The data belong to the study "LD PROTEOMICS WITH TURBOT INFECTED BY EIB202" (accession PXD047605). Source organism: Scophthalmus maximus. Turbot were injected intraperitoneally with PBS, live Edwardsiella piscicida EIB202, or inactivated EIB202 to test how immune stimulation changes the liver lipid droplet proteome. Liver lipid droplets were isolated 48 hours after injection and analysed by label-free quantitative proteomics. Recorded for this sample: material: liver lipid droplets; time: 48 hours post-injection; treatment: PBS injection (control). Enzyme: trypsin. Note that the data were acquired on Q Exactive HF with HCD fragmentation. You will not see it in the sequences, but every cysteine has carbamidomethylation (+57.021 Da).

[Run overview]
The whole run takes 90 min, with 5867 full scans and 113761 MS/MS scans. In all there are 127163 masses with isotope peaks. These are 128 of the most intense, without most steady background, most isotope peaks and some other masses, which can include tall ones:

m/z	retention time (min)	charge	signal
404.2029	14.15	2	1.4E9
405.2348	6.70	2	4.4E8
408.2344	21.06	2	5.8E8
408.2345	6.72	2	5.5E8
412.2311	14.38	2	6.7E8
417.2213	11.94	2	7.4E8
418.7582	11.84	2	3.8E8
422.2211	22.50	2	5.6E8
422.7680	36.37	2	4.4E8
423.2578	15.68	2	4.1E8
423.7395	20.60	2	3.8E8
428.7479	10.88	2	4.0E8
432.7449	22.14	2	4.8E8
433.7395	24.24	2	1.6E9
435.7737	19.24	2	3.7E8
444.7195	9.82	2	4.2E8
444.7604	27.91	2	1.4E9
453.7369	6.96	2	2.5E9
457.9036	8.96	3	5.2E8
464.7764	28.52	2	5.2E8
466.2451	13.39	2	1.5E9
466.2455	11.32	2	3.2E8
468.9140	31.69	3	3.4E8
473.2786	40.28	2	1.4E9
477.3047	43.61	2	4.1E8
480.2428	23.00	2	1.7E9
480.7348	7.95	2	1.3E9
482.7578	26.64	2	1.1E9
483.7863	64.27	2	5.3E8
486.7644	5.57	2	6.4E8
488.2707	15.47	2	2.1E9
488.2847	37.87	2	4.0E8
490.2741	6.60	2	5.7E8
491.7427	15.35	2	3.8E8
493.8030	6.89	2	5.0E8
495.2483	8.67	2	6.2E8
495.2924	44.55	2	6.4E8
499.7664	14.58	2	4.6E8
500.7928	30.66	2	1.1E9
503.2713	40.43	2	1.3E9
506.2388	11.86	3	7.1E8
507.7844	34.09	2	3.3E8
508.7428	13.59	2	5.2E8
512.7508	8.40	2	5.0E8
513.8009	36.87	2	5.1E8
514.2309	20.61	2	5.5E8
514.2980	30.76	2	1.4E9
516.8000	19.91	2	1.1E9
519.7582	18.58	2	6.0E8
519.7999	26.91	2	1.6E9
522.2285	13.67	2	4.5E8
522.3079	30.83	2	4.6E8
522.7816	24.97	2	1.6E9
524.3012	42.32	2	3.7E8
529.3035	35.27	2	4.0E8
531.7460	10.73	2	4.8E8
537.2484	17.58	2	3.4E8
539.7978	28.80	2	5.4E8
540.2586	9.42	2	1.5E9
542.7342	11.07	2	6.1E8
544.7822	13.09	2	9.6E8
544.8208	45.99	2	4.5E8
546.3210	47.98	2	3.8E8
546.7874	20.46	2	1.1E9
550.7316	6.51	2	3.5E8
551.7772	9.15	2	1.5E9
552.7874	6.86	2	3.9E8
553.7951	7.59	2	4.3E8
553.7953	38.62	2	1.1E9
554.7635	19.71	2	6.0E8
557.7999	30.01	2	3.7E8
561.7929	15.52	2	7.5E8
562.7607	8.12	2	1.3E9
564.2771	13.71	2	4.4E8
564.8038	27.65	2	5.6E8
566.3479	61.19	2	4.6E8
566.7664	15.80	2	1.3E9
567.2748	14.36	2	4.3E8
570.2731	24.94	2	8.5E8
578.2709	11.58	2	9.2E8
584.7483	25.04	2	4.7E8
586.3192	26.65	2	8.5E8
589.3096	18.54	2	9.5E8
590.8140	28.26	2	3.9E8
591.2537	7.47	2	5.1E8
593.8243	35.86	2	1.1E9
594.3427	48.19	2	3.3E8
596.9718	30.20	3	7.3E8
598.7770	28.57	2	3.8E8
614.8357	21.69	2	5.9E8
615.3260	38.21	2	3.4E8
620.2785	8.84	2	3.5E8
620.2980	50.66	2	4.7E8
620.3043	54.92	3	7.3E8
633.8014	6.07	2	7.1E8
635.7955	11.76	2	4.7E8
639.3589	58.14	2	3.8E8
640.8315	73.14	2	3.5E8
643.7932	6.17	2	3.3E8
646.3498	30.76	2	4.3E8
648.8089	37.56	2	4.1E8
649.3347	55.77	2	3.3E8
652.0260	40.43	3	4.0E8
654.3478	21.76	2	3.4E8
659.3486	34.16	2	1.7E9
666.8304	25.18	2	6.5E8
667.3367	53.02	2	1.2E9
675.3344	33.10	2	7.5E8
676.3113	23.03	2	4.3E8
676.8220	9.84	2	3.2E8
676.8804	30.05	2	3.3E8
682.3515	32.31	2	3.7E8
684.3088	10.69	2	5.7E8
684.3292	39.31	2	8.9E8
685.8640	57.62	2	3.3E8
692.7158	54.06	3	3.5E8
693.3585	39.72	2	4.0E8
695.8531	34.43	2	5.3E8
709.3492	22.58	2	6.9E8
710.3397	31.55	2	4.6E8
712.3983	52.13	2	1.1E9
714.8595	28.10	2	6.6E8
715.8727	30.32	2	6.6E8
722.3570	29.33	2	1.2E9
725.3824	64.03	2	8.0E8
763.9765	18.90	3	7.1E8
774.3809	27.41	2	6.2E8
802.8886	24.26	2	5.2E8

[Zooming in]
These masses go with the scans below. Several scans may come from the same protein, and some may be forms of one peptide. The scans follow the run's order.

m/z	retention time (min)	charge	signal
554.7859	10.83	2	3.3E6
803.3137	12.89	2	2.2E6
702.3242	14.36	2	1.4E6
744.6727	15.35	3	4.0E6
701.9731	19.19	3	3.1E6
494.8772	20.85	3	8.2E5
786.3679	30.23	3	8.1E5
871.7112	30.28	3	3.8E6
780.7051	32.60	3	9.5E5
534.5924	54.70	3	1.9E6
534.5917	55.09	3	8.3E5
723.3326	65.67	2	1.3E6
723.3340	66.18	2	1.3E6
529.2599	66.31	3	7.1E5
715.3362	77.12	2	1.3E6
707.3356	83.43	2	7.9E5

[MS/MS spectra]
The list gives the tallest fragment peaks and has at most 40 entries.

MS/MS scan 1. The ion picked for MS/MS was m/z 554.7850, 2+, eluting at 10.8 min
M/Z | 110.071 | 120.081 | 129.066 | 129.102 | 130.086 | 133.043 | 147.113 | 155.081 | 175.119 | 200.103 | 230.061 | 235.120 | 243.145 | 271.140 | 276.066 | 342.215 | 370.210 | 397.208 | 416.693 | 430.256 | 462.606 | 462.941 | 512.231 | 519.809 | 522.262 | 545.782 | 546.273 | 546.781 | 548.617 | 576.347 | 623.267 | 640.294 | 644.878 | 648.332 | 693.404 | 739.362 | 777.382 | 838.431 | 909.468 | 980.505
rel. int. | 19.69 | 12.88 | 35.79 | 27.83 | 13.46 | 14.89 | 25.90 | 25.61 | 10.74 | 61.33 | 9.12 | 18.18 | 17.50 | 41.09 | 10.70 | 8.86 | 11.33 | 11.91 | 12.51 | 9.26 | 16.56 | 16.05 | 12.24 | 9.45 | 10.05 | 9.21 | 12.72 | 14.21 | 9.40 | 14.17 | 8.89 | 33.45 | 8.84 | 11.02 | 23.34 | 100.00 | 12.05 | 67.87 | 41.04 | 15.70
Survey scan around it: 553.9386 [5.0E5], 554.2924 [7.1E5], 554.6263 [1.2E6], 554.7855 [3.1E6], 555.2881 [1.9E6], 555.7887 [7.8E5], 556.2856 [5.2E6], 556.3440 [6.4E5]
Sequence: GAAAVVQDSYK (0.99)
Protein: Starch-binding domain-containing protein 1 (SMAX5B_015138, A0A2U9CJH7)
Peak labels: y_1 (147.113); y_3 (397.208); y_4 (512.231); y_5 (640.294); y_6 (739.362); y_7 (838.431); y_8 (909.468); y_9 (980.505); b_2 (129.066); b_3 (200.103); b_4 (271.140); b_5 (370.210); y_1-H2O (129.102); y_1-NH3 (130.086); y_5-NH3 (623.267); a_4 (243.145); a_5 (342.215); p-H2O^2 (545.782); p-NH3^2 (546.273)

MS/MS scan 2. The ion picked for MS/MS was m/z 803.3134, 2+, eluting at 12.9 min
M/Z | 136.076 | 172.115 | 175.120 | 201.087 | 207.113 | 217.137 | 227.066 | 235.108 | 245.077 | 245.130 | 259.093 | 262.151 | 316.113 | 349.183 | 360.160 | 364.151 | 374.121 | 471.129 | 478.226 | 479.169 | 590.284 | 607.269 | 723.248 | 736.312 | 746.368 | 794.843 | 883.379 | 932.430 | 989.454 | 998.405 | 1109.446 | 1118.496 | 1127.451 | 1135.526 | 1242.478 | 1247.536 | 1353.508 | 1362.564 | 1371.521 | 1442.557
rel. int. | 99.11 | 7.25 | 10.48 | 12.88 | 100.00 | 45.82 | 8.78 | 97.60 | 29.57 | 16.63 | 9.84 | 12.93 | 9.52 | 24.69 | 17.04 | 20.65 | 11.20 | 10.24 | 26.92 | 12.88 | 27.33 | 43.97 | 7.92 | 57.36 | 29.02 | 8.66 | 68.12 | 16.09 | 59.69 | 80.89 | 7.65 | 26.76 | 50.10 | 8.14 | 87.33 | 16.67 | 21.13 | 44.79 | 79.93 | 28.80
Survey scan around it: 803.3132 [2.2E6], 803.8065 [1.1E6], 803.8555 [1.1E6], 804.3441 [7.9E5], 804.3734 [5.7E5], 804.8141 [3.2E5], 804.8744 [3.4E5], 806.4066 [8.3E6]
Sequence: YAEDEDFEEESSR (0.99)
Protein: Starch-binding domain-containing protein 1 (SMAX5B_015138, A0A2U9CJH7)
Peak labels: y_1 (175.120); y_2 (262.151); y_3 (349.183); y_4 (478.226); y_5 (607.269); y_6 (736.312); y_7 (883.379); y_8 (998.405); y_9 (1127.451); y_10 (1242.478); y_11 (1371.521); y_12 (1442.557); b_2 (235.108); b_3 (364.151); b_6 (723.248); y_9-H2O (1109.446); y_11-H2O (1353.508); a_2 (207.113); internal AE (201.087); internal ED-H2O (227.066); internal ED (245.077); internal EE (259.093); internal AED (316.113); internal EDE (374.121); immonium Y (136.076)

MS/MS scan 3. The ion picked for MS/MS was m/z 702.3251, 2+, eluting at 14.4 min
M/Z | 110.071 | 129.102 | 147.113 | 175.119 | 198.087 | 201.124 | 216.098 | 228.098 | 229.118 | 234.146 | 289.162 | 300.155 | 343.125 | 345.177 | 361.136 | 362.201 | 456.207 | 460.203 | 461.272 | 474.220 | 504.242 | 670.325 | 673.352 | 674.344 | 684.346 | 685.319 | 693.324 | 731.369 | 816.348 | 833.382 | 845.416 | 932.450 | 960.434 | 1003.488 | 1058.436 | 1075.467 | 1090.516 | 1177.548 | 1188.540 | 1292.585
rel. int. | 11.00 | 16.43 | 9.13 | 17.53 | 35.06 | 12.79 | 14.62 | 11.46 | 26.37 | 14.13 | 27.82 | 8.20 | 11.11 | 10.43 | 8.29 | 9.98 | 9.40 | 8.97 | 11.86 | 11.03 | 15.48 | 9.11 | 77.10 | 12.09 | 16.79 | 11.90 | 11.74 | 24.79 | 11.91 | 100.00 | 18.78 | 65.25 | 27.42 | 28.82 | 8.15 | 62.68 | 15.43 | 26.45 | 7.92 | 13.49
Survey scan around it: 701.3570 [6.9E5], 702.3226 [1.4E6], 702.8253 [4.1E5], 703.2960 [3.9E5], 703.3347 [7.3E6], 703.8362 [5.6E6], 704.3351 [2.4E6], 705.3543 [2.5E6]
Sequence: GSALDDNGGLAEER (0.99)
Protein: Starch-binding domain-containing protein 1 (SMAX5B_015138, A0A2U9CJH7)
Peak labels: y_1 (175.119); y_4 (504.242); y_6 (674.344); y_7 (731.369); y_8 (845.416); y_9 (960.434); y_10 (1075.467); y_11 (1188.540); b_3 (216.098); y_10-NH3 (1058.436); b_3-H2O (198.087); p-H2O^2 (693.324); internal ALD (300.155)

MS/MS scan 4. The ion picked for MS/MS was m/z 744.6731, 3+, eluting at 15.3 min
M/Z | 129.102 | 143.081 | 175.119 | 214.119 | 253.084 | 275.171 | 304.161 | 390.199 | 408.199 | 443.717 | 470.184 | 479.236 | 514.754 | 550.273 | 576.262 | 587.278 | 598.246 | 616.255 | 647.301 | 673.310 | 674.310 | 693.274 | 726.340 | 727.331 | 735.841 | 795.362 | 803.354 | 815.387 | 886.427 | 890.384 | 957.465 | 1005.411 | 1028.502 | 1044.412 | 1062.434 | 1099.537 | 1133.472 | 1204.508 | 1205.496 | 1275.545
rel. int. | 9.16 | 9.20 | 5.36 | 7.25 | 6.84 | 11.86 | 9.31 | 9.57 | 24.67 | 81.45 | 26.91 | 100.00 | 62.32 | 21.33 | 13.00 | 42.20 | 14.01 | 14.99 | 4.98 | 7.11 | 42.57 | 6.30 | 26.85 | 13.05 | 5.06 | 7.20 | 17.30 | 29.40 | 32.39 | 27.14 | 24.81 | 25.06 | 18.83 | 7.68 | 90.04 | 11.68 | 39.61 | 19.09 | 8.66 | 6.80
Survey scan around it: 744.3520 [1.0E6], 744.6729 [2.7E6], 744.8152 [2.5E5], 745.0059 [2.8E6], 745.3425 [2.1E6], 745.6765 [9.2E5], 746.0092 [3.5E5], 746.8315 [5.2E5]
Sequence: KATDDAAAAAAAAAGDSESPGEER (0.99)
Protein: Starch-binding domain-containing protein 1 (SMAX5B_015138, A0A2U9CJH7)
Peak labels: y_1 (175.119); y_2 (304.161); y_5 (587.278); y_6 (674.310); y_7 (803.354); y_8 (890.384); y_9 (1005.411); y_10 (1062.434); y_11 (1133.472); y_12 (1204.508); y_13 (1275.545); b_7 (673.310); b_9 (815.387); b_9^2 (408.199); b_10 (886.427); b_10^2 (443.717); b_11 (957.465); b_11^2 (479.236); b_12 (1028.502); b_12^2 (514.754); b_13 (1099.537); b_13^2 (550.273); b_8-H2O (726.340); b_8-NH3 (727.331); internal AA (143.081); internal AAA (214.119)

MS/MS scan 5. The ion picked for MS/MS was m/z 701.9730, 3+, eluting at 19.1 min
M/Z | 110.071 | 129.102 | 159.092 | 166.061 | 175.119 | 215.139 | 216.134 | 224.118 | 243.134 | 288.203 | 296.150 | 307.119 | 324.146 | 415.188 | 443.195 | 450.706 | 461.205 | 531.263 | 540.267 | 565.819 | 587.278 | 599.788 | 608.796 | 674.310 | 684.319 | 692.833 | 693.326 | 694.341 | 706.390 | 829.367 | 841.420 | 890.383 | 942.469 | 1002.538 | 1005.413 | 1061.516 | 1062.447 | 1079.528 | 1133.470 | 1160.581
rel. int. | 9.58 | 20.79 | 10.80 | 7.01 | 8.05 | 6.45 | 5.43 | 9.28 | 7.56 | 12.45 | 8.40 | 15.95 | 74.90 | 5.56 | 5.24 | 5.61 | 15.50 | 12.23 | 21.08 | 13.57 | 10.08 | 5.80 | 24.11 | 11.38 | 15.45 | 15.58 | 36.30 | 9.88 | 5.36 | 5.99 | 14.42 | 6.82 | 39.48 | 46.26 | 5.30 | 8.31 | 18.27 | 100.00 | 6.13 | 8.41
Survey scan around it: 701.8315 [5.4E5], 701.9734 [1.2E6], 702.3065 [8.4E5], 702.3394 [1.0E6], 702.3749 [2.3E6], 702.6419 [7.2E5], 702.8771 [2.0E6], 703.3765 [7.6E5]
Relative to scan 4, this peptide measures about 128.10 Da lighter. Shared peaks include scan 4's y_1, y_5, y_6, y_8, y_9 and y_11. Shifted by that mass: scan 4's b_11 to 829.367 (b_10 here).
Sequence: ATDDAAAAAAAAAGDSESPGEER (0.90)
Protein: Starch-binding domain-containing protein 1 (SMAX5B_015138, A0A2U9CJH7)
Peak labels: y_1 (175.119); y_5 (587.278); y_6 (674.310); y_8 (890.383); y_9 (1005.413); y_11 (1133.470); b_10 (829.367)

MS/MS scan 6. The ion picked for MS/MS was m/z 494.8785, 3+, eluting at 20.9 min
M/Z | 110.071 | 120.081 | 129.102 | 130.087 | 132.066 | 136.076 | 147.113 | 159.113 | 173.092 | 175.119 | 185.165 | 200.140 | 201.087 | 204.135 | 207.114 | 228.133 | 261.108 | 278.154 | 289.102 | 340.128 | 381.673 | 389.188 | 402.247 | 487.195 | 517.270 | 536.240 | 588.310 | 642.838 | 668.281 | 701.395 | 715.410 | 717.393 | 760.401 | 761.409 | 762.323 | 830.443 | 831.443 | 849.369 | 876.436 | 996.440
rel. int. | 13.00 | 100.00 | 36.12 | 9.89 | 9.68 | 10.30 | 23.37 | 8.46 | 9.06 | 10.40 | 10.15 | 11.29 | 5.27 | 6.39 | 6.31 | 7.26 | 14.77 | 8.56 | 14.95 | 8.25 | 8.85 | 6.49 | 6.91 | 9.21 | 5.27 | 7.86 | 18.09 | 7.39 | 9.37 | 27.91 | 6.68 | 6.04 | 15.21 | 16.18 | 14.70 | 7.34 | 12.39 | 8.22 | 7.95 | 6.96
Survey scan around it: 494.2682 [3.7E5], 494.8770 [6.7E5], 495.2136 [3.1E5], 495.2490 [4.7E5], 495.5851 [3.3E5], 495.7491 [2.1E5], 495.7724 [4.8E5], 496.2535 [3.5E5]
Sequence: FSDHFSPEEEMK (0.99)
Protein: Starch-binding domain-containing protein 1 (SMAX5B_015138, A0A2U9CJH7)
Peak labels: y_1 (147.113); y_2 (278.154); y_4 (536.240); y_6^2 (381.673); y_7 (849.369); y_8 (996.440); y_11^2 (668.281); b_4 (487.195); y_1-H2O (129.102); y_1-NH3 (130.087); y_3-H2O (389.188); a_2 (207.114); internal SDH (340.128); immonium H (110.071); immonium F (120.081)

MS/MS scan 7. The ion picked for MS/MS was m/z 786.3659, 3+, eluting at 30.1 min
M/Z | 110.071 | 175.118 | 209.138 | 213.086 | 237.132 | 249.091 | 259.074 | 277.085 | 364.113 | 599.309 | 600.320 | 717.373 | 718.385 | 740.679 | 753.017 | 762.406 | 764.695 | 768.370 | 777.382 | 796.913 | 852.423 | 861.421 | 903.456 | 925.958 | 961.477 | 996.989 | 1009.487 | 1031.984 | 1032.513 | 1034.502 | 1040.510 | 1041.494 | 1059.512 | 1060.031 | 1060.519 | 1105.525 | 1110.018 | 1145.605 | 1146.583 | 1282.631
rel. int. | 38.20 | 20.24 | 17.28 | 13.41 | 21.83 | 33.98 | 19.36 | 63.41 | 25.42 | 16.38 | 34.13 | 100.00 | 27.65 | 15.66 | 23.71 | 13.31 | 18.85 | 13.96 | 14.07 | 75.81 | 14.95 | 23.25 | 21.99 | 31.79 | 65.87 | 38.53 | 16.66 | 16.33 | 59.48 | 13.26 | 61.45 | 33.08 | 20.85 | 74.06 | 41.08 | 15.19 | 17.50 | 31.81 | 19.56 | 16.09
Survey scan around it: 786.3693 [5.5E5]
Sequence: M[Oxidation]ESAAEEPVNHIESVPVSCVR with an M+1 precursor (0.99)
Protein: Starch-binding domain-containing protein 1 (SMAX5B_015138, A0A2U9CJH7)
Peak labels: y_1 (175.118); y_6 (717.373); y_8 (903.456); y_9 (1032.513); y_10 (1145.605); y_14^2 (796.913); y_15^2 (861.421); y_16^2 (925.958); y_17^2 (961.477); y_18^2 (996.989); y_19^2 (1040.510); b_2 (277.085); b_3 (364.113); y_15-H2O^2 (852.423); y_19-NH3^2 (1031.984); b_2-CH4SO (213.086); b_2-H2O (259.074); a_2 (249.091); immonium H (110.071)

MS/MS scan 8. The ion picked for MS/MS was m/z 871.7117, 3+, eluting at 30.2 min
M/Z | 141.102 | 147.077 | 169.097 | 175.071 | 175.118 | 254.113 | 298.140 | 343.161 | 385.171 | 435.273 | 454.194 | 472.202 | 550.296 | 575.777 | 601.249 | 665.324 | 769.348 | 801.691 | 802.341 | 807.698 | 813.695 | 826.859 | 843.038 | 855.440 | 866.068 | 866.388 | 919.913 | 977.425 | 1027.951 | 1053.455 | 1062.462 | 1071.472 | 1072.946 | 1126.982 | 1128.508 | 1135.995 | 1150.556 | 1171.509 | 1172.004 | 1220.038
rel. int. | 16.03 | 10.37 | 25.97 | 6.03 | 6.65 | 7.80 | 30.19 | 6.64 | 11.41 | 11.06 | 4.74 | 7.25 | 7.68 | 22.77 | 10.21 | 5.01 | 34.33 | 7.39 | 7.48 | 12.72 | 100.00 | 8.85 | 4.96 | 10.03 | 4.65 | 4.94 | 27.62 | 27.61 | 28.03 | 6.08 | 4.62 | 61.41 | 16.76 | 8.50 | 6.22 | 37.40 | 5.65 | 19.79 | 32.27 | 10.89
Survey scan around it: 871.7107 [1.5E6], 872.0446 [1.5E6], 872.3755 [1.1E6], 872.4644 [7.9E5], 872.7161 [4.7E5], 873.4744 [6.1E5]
Sequence: SSPAESTDVSDGGASDVRDDDDLFR (0.99)
Protein: Starch-binding domain-containing protein 1 (SMAX5B_015138, A0A2U9CJH7)
Peak labels: y_1 (175.118); y_3 (435.273); y_4 (550.296); y_5 (665.324); y_9 (1150.556); y_9^2 (575.777); y_14^2 (769.348); y_15^2 (826.859); y_17^2 (919.913); y_18^2 (977.425); y_19^2 (1027.951); y_20^2 (1071.472); y_21^2 (1135.995); y_22^2 (1171.509); y_23^2 (1220.038); y_23^3 (813.695); b_2 (175.071); b_4 (343.161); b_5 (472.202); y_20-H2O^2 (1062.462); y_21-H2O^2 (1126.982); b_3-H2O (254.113); b_5-H2O (454.194); a_2 (147.077); internal PA-CO (141.102); internal PA (169.097); internal PAE (298.140); internal SPAE (385.171); internal PAESTD (601.249); y_22^2 isotope (1172.004)

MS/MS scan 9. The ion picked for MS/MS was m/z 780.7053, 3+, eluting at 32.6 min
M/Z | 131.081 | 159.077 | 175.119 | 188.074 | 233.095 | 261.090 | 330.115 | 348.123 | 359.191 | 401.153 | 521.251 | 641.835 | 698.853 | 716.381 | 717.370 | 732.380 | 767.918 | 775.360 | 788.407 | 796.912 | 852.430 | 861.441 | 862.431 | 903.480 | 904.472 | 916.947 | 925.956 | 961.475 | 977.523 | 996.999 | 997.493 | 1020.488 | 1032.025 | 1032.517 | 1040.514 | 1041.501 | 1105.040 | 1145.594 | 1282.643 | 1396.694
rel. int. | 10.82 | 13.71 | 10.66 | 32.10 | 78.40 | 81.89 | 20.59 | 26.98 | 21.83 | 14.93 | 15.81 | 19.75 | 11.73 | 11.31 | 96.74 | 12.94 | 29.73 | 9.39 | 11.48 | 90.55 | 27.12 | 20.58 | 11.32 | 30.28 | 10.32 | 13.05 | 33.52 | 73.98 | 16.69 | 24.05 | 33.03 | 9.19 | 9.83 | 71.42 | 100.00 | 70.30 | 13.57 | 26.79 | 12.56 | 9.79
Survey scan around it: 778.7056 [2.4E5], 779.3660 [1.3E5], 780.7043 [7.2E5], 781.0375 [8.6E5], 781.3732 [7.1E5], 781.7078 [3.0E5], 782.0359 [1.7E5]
Sequence: MESAAEEPVNHIESVPVSCVR (0.99)
Protein: Starch-binding domain-containing protein 1 (SMAX5B_015138, A0A2U9CJH7)
Peak labels: y_1 (175.119); y_4 (521.251); y_6 (717.370); y_6^2 (359.191); y_8 (903.480); y_9 (1032.517); y_10 (1145.594); y_11 (1282.643); y_11^2 (641.835); y_12 (1396.694); y_12^2 (698.853); y_14^2 (796.912); y_15^2 (861.441); y_16^2 (925.956); y_17^2 (961.475); y_18^2 (996.999); y_19^2 (1040.514); y_20^2 (1105.040); b_2 (261.090); b_3 (348.123); y_14-NH3^2 (788.407); y_15-H2O^2 (852.430); y_16-H2O^2 (916.947); b_3-H2O (330.115); b_4-H2O (401.153); a_2 (233.095); internal SA-CO (131.081); internal SA (159.077); y_18^2 isotope (997.493)

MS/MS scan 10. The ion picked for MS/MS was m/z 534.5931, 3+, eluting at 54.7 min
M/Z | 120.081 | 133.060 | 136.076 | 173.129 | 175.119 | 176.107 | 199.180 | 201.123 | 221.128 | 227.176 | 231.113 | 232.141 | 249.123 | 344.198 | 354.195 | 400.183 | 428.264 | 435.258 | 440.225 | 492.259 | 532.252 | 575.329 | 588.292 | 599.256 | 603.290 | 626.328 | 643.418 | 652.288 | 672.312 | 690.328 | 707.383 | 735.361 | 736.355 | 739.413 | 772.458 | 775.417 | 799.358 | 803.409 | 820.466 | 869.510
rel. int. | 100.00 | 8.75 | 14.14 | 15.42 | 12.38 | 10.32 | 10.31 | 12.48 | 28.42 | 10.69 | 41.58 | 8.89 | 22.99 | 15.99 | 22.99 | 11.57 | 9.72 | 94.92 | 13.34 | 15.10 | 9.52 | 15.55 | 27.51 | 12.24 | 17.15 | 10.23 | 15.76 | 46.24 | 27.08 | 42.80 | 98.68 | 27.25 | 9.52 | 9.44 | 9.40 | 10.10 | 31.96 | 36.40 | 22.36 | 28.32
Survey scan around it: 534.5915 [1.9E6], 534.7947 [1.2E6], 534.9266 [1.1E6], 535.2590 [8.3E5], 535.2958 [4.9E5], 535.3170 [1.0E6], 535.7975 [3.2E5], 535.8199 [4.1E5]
Sequence: RM[Oxidation]DLASLFCM[Oxidation]IGR (0.99)
Protein: Starch-binding domain-containing protein 1 (SMAX5B_015138, A0A2U9CJH7)
Peak labels: y_1 (175.119); y_2 (232.141); y_4 (492.259); y_5 (652.288); y_6 (799.358); y_6^2 (400.183); b_4 (532.252); b_5 (603.290); b_6 (690.328); b_7 (803.409); y_4-CH4SO (428.264); y_5-CH4SO (588.292); y_6-CH4SO (735.361); b_6-CH4SO (626.328); b_6-H2O (672.312); b_7-CH4SO (739.413); a_7 (775.417); immonium F (120.081)

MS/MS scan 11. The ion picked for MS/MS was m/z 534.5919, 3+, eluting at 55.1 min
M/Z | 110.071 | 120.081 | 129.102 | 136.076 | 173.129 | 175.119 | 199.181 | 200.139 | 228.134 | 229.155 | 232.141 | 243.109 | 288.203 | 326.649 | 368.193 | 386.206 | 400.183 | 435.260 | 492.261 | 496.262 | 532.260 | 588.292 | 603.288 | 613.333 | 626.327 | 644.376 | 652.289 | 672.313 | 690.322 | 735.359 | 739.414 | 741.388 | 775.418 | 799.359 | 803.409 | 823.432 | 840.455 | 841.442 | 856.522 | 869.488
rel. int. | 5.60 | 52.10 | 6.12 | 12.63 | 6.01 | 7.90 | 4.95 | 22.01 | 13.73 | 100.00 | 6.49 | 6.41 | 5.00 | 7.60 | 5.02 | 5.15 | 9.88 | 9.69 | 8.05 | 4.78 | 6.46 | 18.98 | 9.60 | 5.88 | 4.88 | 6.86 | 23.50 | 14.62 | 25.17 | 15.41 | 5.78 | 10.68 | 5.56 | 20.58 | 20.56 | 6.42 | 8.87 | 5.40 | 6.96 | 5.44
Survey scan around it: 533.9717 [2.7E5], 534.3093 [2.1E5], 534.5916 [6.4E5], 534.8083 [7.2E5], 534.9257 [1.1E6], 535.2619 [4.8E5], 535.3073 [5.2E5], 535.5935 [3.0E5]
Same precursor as scan 10 and at about the same time. Recurring here: that scan's b_6, b_7, y_1, y_2, y_4, y_5, y_6 and y_6^2.
Sequence: RM[Oxidation]DLASLFCM[Oxidation]IGR (0.99)
Protein: Starch-binding domain-containing protein 1 (SMAX5B_015138, A0A2U9CJH7)
Peak labels: y_1 (175.119); y_2 (232.141); y_4 (492.261); y_5 (652.289); y_5^2 (326.649); y_6 (799.359); y_6^2 (400.183); b_4 (532.260); b_5 (603.288); b_6 (690.322); b_7 (803.409); y_5-CH4SO (588.292); y_6-CH4SO (735.359); b_6-CH4SO (626.327); b_6-H2O (672.313); b_7-CH4SO (739.414); a_7 (775.418); immonium F (120.081)

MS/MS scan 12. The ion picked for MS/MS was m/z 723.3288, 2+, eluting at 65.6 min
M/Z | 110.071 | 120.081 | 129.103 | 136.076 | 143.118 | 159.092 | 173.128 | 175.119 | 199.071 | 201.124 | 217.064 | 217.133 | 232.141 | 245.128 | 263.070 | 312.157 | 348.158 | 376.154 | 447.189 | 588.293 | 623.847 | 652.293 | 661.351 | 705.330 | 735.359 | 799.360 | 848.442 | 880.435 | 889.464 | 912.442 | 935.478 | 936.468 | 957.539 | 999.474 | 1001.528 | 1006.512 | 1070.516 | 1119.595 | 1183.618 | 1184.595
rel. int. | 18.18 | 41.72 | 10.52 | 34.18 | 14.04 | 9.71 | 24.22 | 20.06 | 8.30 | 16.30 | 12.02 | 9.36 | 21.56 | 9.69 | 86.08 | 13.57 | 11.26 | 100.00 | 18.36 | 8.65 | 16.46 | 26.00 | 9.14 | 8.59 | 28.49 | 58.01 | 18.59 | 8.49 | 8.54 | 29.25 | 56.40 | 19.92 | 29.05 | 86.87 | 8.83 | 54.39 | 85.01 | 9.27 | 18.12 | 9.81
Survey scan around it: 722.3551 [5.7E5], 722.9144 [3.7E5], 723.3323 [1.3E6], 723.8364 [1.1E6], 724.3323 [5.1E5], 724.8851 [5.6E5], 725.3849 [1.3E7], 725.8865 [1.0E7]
Against scan 11, this peptide measures about 156.11 Da lighter. Shared peaks include scan 11's y_1, y_2, y_5 and y_6. Shifted by that mass: that scan's b_4 to 376.154 (b_3 here).
Sequence: M[Oxidation]DLASLFCM[Oxidation]IGR (0.90)
Protein: Starch-binding domain-containing protein 1 (SMAX5B_015138, A0A2U9CJH7)
Peak labels: y_1 (175.119); y_2 (232.141); y_5 (652.293); y_6 (799.360); y_7 (912.442); y_8 (999.474); y_9 (1070.516); b_2 (263.070); b_3 (376.154); b_4 (447.189); y_5-CH4SO (588.293); y_6-CH4SO (735.359); y_7-CH4SO (848.442); y_8-CH4SO (935.478); y_9-CH4SO (1006.512); y_10-CH4SO (1119.595); b_2-CH4SO (199.071); b_3-CH4SO (312.157); a_3 (348.158); internal SL-CO (173.128); internal SL (201.124); immonium F (120.081)

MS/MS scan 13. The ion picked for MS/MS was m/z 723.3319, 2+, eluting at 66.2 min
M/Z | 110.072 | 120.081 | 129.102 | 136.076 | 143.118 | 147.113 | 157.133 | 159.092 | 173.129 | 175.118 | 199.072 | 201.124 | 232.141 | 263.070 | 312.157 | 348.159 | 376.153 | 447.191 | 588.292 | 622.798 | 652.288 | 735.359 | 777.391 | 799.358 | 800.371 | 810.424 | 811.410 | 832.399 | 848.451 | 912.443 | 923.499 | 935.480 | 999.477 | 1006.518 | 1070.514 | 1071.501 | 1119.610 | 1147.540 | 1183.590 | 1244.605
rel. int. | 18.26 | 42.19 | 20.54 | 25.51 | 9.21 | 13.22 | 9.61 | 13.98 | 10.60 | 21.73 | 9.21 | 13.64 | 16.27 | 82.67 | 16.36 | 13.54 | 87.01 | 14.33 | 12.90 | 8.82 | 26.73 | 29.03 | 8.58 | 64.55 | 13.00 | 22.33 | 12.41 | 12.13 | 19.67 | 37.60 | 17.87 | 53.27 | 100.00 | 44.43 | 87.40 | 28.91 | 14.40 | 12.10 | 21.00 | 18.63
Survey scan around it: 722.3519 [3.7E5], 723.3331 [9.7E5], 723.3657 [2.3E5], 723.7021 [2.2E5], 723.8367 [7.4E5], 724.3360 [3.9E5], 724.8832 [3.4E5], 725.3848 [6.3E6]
The same precursor as scan 12. The peaks in common include scan 12's b_4, y_1, y_2, y_5, y_6, y_7, y_8 and y_9.
Sequence: M[Oxidation]DLASLFCM[Oxidation]IGR (0.99)
Protein: Starch-binding domain-containing protein 1 (SMAX5B_015138, A0A2U9CJH7)
Peak labels: y_1 (175.118); y_2 (232.141); y_5 (652.288); y_6 (799.358); y_7 (912.443); y_8 (999.477); y_9 (1070.514); y_10 (1183.590); b_2 (263.070); b_3 (376.153); b_4 (447.191); y_5-CH4SO (588.292); y_6-CH4SO (735.359); y_8-CH4SO (935.480); y_9-CH4SO (1006.518); b_2-CH4SO (199.072); b_3-CH4SO (312.157); a_3 (348.159); internal SL-CO (173.129); internal SL (201.124); immonium F (120.081)

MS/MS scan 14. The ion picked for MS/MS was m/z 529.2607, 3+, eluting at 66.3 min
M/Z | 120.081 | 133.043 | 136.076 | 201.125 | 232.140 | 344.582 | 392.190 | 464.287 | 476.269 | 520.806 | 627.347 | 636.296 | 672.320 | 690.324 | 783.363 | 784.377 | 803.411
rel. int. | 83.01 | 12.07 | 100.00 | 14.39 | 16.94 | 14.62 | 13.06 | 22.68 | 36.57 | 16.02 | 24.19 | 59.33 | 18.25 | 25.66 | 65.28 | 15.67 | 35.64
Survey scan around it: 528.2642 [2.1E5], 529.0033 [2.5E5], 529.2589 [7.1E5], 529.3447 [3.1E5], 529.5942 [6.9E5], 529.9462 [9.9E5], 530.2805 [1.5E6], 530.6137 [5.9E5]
Against scan 11, the neutral mass is about 15.99 Da lighter. The peaks in common include that scan's b_6, b_7 and y_2. Shifted by that mass, divided by the ion's charge: that scan's y_4 to 476.269, y_5 to 636.296, y_6 to 783.363, y_6^2 to 392.190.
Sequence: RM[Oxidation]DLASLFCMIGR (0.90)
Protein: Starch-binding domain-containing protein 1 (SMAX5B_015138, A0A2U9CJH7)
Peak labels: y_2 (232.140); y_4 (476.269); y_5 (636.296); y_6 (783.363); y_6^2 (392.190); b_6 (690.324); b_7 (803.411); b_6-H2O (672.320); internal SL (201.125); immonium F (120.081); immonium C(cam) (133.043)

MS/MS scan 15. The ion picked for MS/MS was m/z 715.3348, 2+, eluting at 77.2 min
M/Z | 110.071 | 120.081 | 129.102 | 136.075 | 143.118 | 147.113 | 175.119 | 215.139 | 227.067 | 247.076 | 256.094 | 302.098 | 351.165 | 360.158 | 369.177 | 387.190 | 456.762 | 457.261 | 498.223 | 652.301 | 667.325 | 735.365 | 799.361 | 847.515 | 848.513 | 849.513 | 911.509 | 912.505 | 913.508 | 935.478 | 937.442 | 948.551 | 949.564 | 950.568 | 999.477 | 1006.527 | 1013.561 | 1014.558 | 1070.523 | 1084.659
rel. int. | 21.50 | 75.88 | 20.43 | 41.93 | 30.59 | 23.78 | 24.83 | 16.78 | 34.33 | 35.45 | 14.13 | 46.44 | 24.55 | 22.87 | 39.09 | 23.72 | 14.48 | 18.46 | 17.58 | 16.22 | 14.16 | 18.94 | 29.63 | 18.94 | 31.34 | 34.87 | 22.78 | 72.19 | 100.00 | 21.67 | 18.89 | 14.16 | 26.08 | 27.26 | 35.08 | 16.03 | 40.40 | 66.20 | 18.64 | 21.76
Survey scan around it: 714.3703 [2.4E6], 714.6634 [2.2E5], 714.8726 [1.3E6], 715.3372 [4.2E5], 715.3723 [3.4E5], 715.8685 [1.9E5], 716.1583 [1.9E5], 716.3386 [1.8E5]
Compared with scan 12, the neutral mass is about 15.99 Da lighter. Recurring here: that scan's y_1, y_5, y_6, y_8 and y_9. Moved by the same mass: scan 12's b_2 to 247.076, b_3 to 360.158.
Sequence: MDLASLFCM[Oxidation]IGR (0.99)
Protein: Starch-binding domain-containing protein 1 (SMAX5B_015138, A0A2U9CJH7)
Peak labels: y_1 (175.119); y_5 (652.301); y_6 (799.361); y_8 (999.477); y_9 (1070.523); b_2 (247.076); b_3 (360.158); y_6-CH4SO (735.365); y_8-CH4SO (935.478); internal DLAS (387.190); immonium F (120.081)

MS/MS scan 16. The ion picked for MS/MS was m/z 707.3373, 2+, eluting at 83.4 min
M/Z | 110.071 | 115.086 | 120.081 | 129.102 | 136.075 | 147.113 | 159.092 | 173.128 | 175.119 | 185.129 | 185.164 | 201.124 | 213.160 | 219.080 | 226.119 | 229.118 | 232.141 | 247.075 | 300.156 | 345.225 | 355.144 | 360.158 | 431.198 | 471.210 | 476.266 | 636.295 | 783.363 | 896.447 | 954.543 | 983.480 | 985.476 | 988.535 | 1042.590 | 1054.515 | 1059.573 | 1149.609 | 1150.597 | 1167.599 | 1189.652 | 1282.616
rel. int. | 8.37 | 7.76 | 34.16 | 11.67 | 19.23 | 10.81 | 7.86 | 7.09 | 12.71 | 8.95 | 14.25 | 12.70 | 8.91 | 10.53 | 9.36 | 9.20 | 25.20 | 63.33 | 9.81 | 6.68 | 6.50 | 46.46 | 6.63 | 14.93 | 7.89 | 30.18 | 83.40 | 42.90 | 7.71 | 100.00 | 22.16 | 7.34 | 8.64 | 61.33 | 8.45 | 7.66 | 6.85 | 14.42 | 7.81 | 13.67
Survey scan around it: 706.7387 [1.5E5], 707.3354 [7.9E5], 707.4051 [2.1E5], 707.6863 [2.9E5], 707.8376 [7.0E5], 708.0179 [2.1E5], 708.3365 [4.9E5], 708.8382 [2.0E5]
Compared with scan 15, this peptide measures about 15.99 Da lighter. The peaks in common include scan 15's b_2, b_3 and y_1. Shifted by that mass: scan 15's y_5 to 636.295, y_6 to 783.363, y_8 to 983.480, y_9 to 1054.515.
Sequence: MDLASLFCMIGR (0.99)
Protein: Starch-binding domain-containing protein 1 (SMAX5B_015138, A0A2U9CJH7)
Peak labels: y_1 (175.119); y_2 (232.141); y_3 (345.225); y_4 (476.266); y_5 (636.295); y_6 (783.363); y_7 (896.447); y_8 (983.480); y_9 (1054.515); y_10 (1167.599); y_11 (1282.616); b_2 (247.075); b_3 (360.158); b_4 (431.198); a_2 (219.080); internal SL-CO (173.128); internal LA (185.129); internal SL (201.124); internal DL (229.118); internal DLA (300.156); immonium F (120.081)

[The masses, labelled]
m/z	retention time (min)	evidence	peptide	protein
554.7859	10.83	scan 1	GAAAVVQDSYK	Starch-binding domain-containing protein 1 (A0A2U9CJH7)
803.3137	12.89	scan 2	YAEDEDFEEESSR	Starch-binding domain-containing protein 1 (A0A2U9CJH7)
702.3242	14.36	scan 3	GSALDDNGGLAEER	Starch-binding domain-containing protein 1 (A0A2U9CJH7)
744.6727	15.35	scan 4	KATDDAAAAAAAAAGDSESPGEER	Starch-binding domain-containing protein 1 (A0A2U9CJH7)
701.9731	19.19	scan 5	ATDDAAAAAAAAAGDSESPGEER	Starch-binding domain-containing protein 1 (A0A2U9CJH7)
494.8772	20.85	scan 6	FSDHFSPEEEMK	Starch-binding domain-containing protein 1 (A0A2U9CJH7)
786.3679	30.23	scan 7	M[Oxidation]ESAAEEPVNHIESVPVSCVR with an M+1 precursor	Starch-binding domain-containing protein 1 (A0A2U9CJH7)
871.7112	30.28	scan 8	SSPAESTDVSDGGASDVRDDDDLFR	Starch-binding domain-containing protein 1 (A0A2U9CJH7)
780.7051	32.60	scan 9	MESAAEEPVNHIESVPVSCVR	Starch-binding domain-containing protein 1 (A0A2U9CJH7)
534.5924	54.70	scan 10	RM[Oxidation]DLASLFCM[Oxidation]IGR	Starch-binding domain-containing protein 1 (A0A2U9CJH7)
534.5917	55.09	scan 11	RM[Oxidation]DLASLFCM[Oxidation]IGR	Starch-binding domain-containing protein 1 (A0A2U9CJH7)
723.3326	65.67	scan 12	M[Oxidation]DLASLFCM[Oxidation]IGR	Starch-binding domain-containing protein 1 (A0A2U9CJH7)
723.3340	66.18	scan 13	M[Oxidation]DLASLFCM[Oxidation]IGR	Starch-binding domain-containing protein 1 (A0A2U9CJH7)
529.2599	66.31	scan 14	RM[Oxidation]DLASLFCMIGR	Starch-binding domain-containing protein 1 (A0A2U9CJH7)
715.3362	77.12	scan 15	MDLASLFCM[Oxidation]IGR	Starch-binding domain-containing protein 1 (A0A2U9CJH7)
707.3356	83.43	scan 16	MDLASLFCMIGR	Starch-binding domain-containing protein 1 (A0A2U9CJH7)

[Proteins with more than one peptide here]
- Scans 1, 2, 3, 4, 5, 6, 7, 8, 9, 10, 11, 12, 13, 14, 15 and 16: 10 peptides of Starch-binding domain-containing protein 1 (SMAX5B_015138, A0A2U9CJH7). These scans cover residues 14-26, 58-81, 103-127, 168-178, 282-315, 325-336 and 385-398 of its 1088 residues.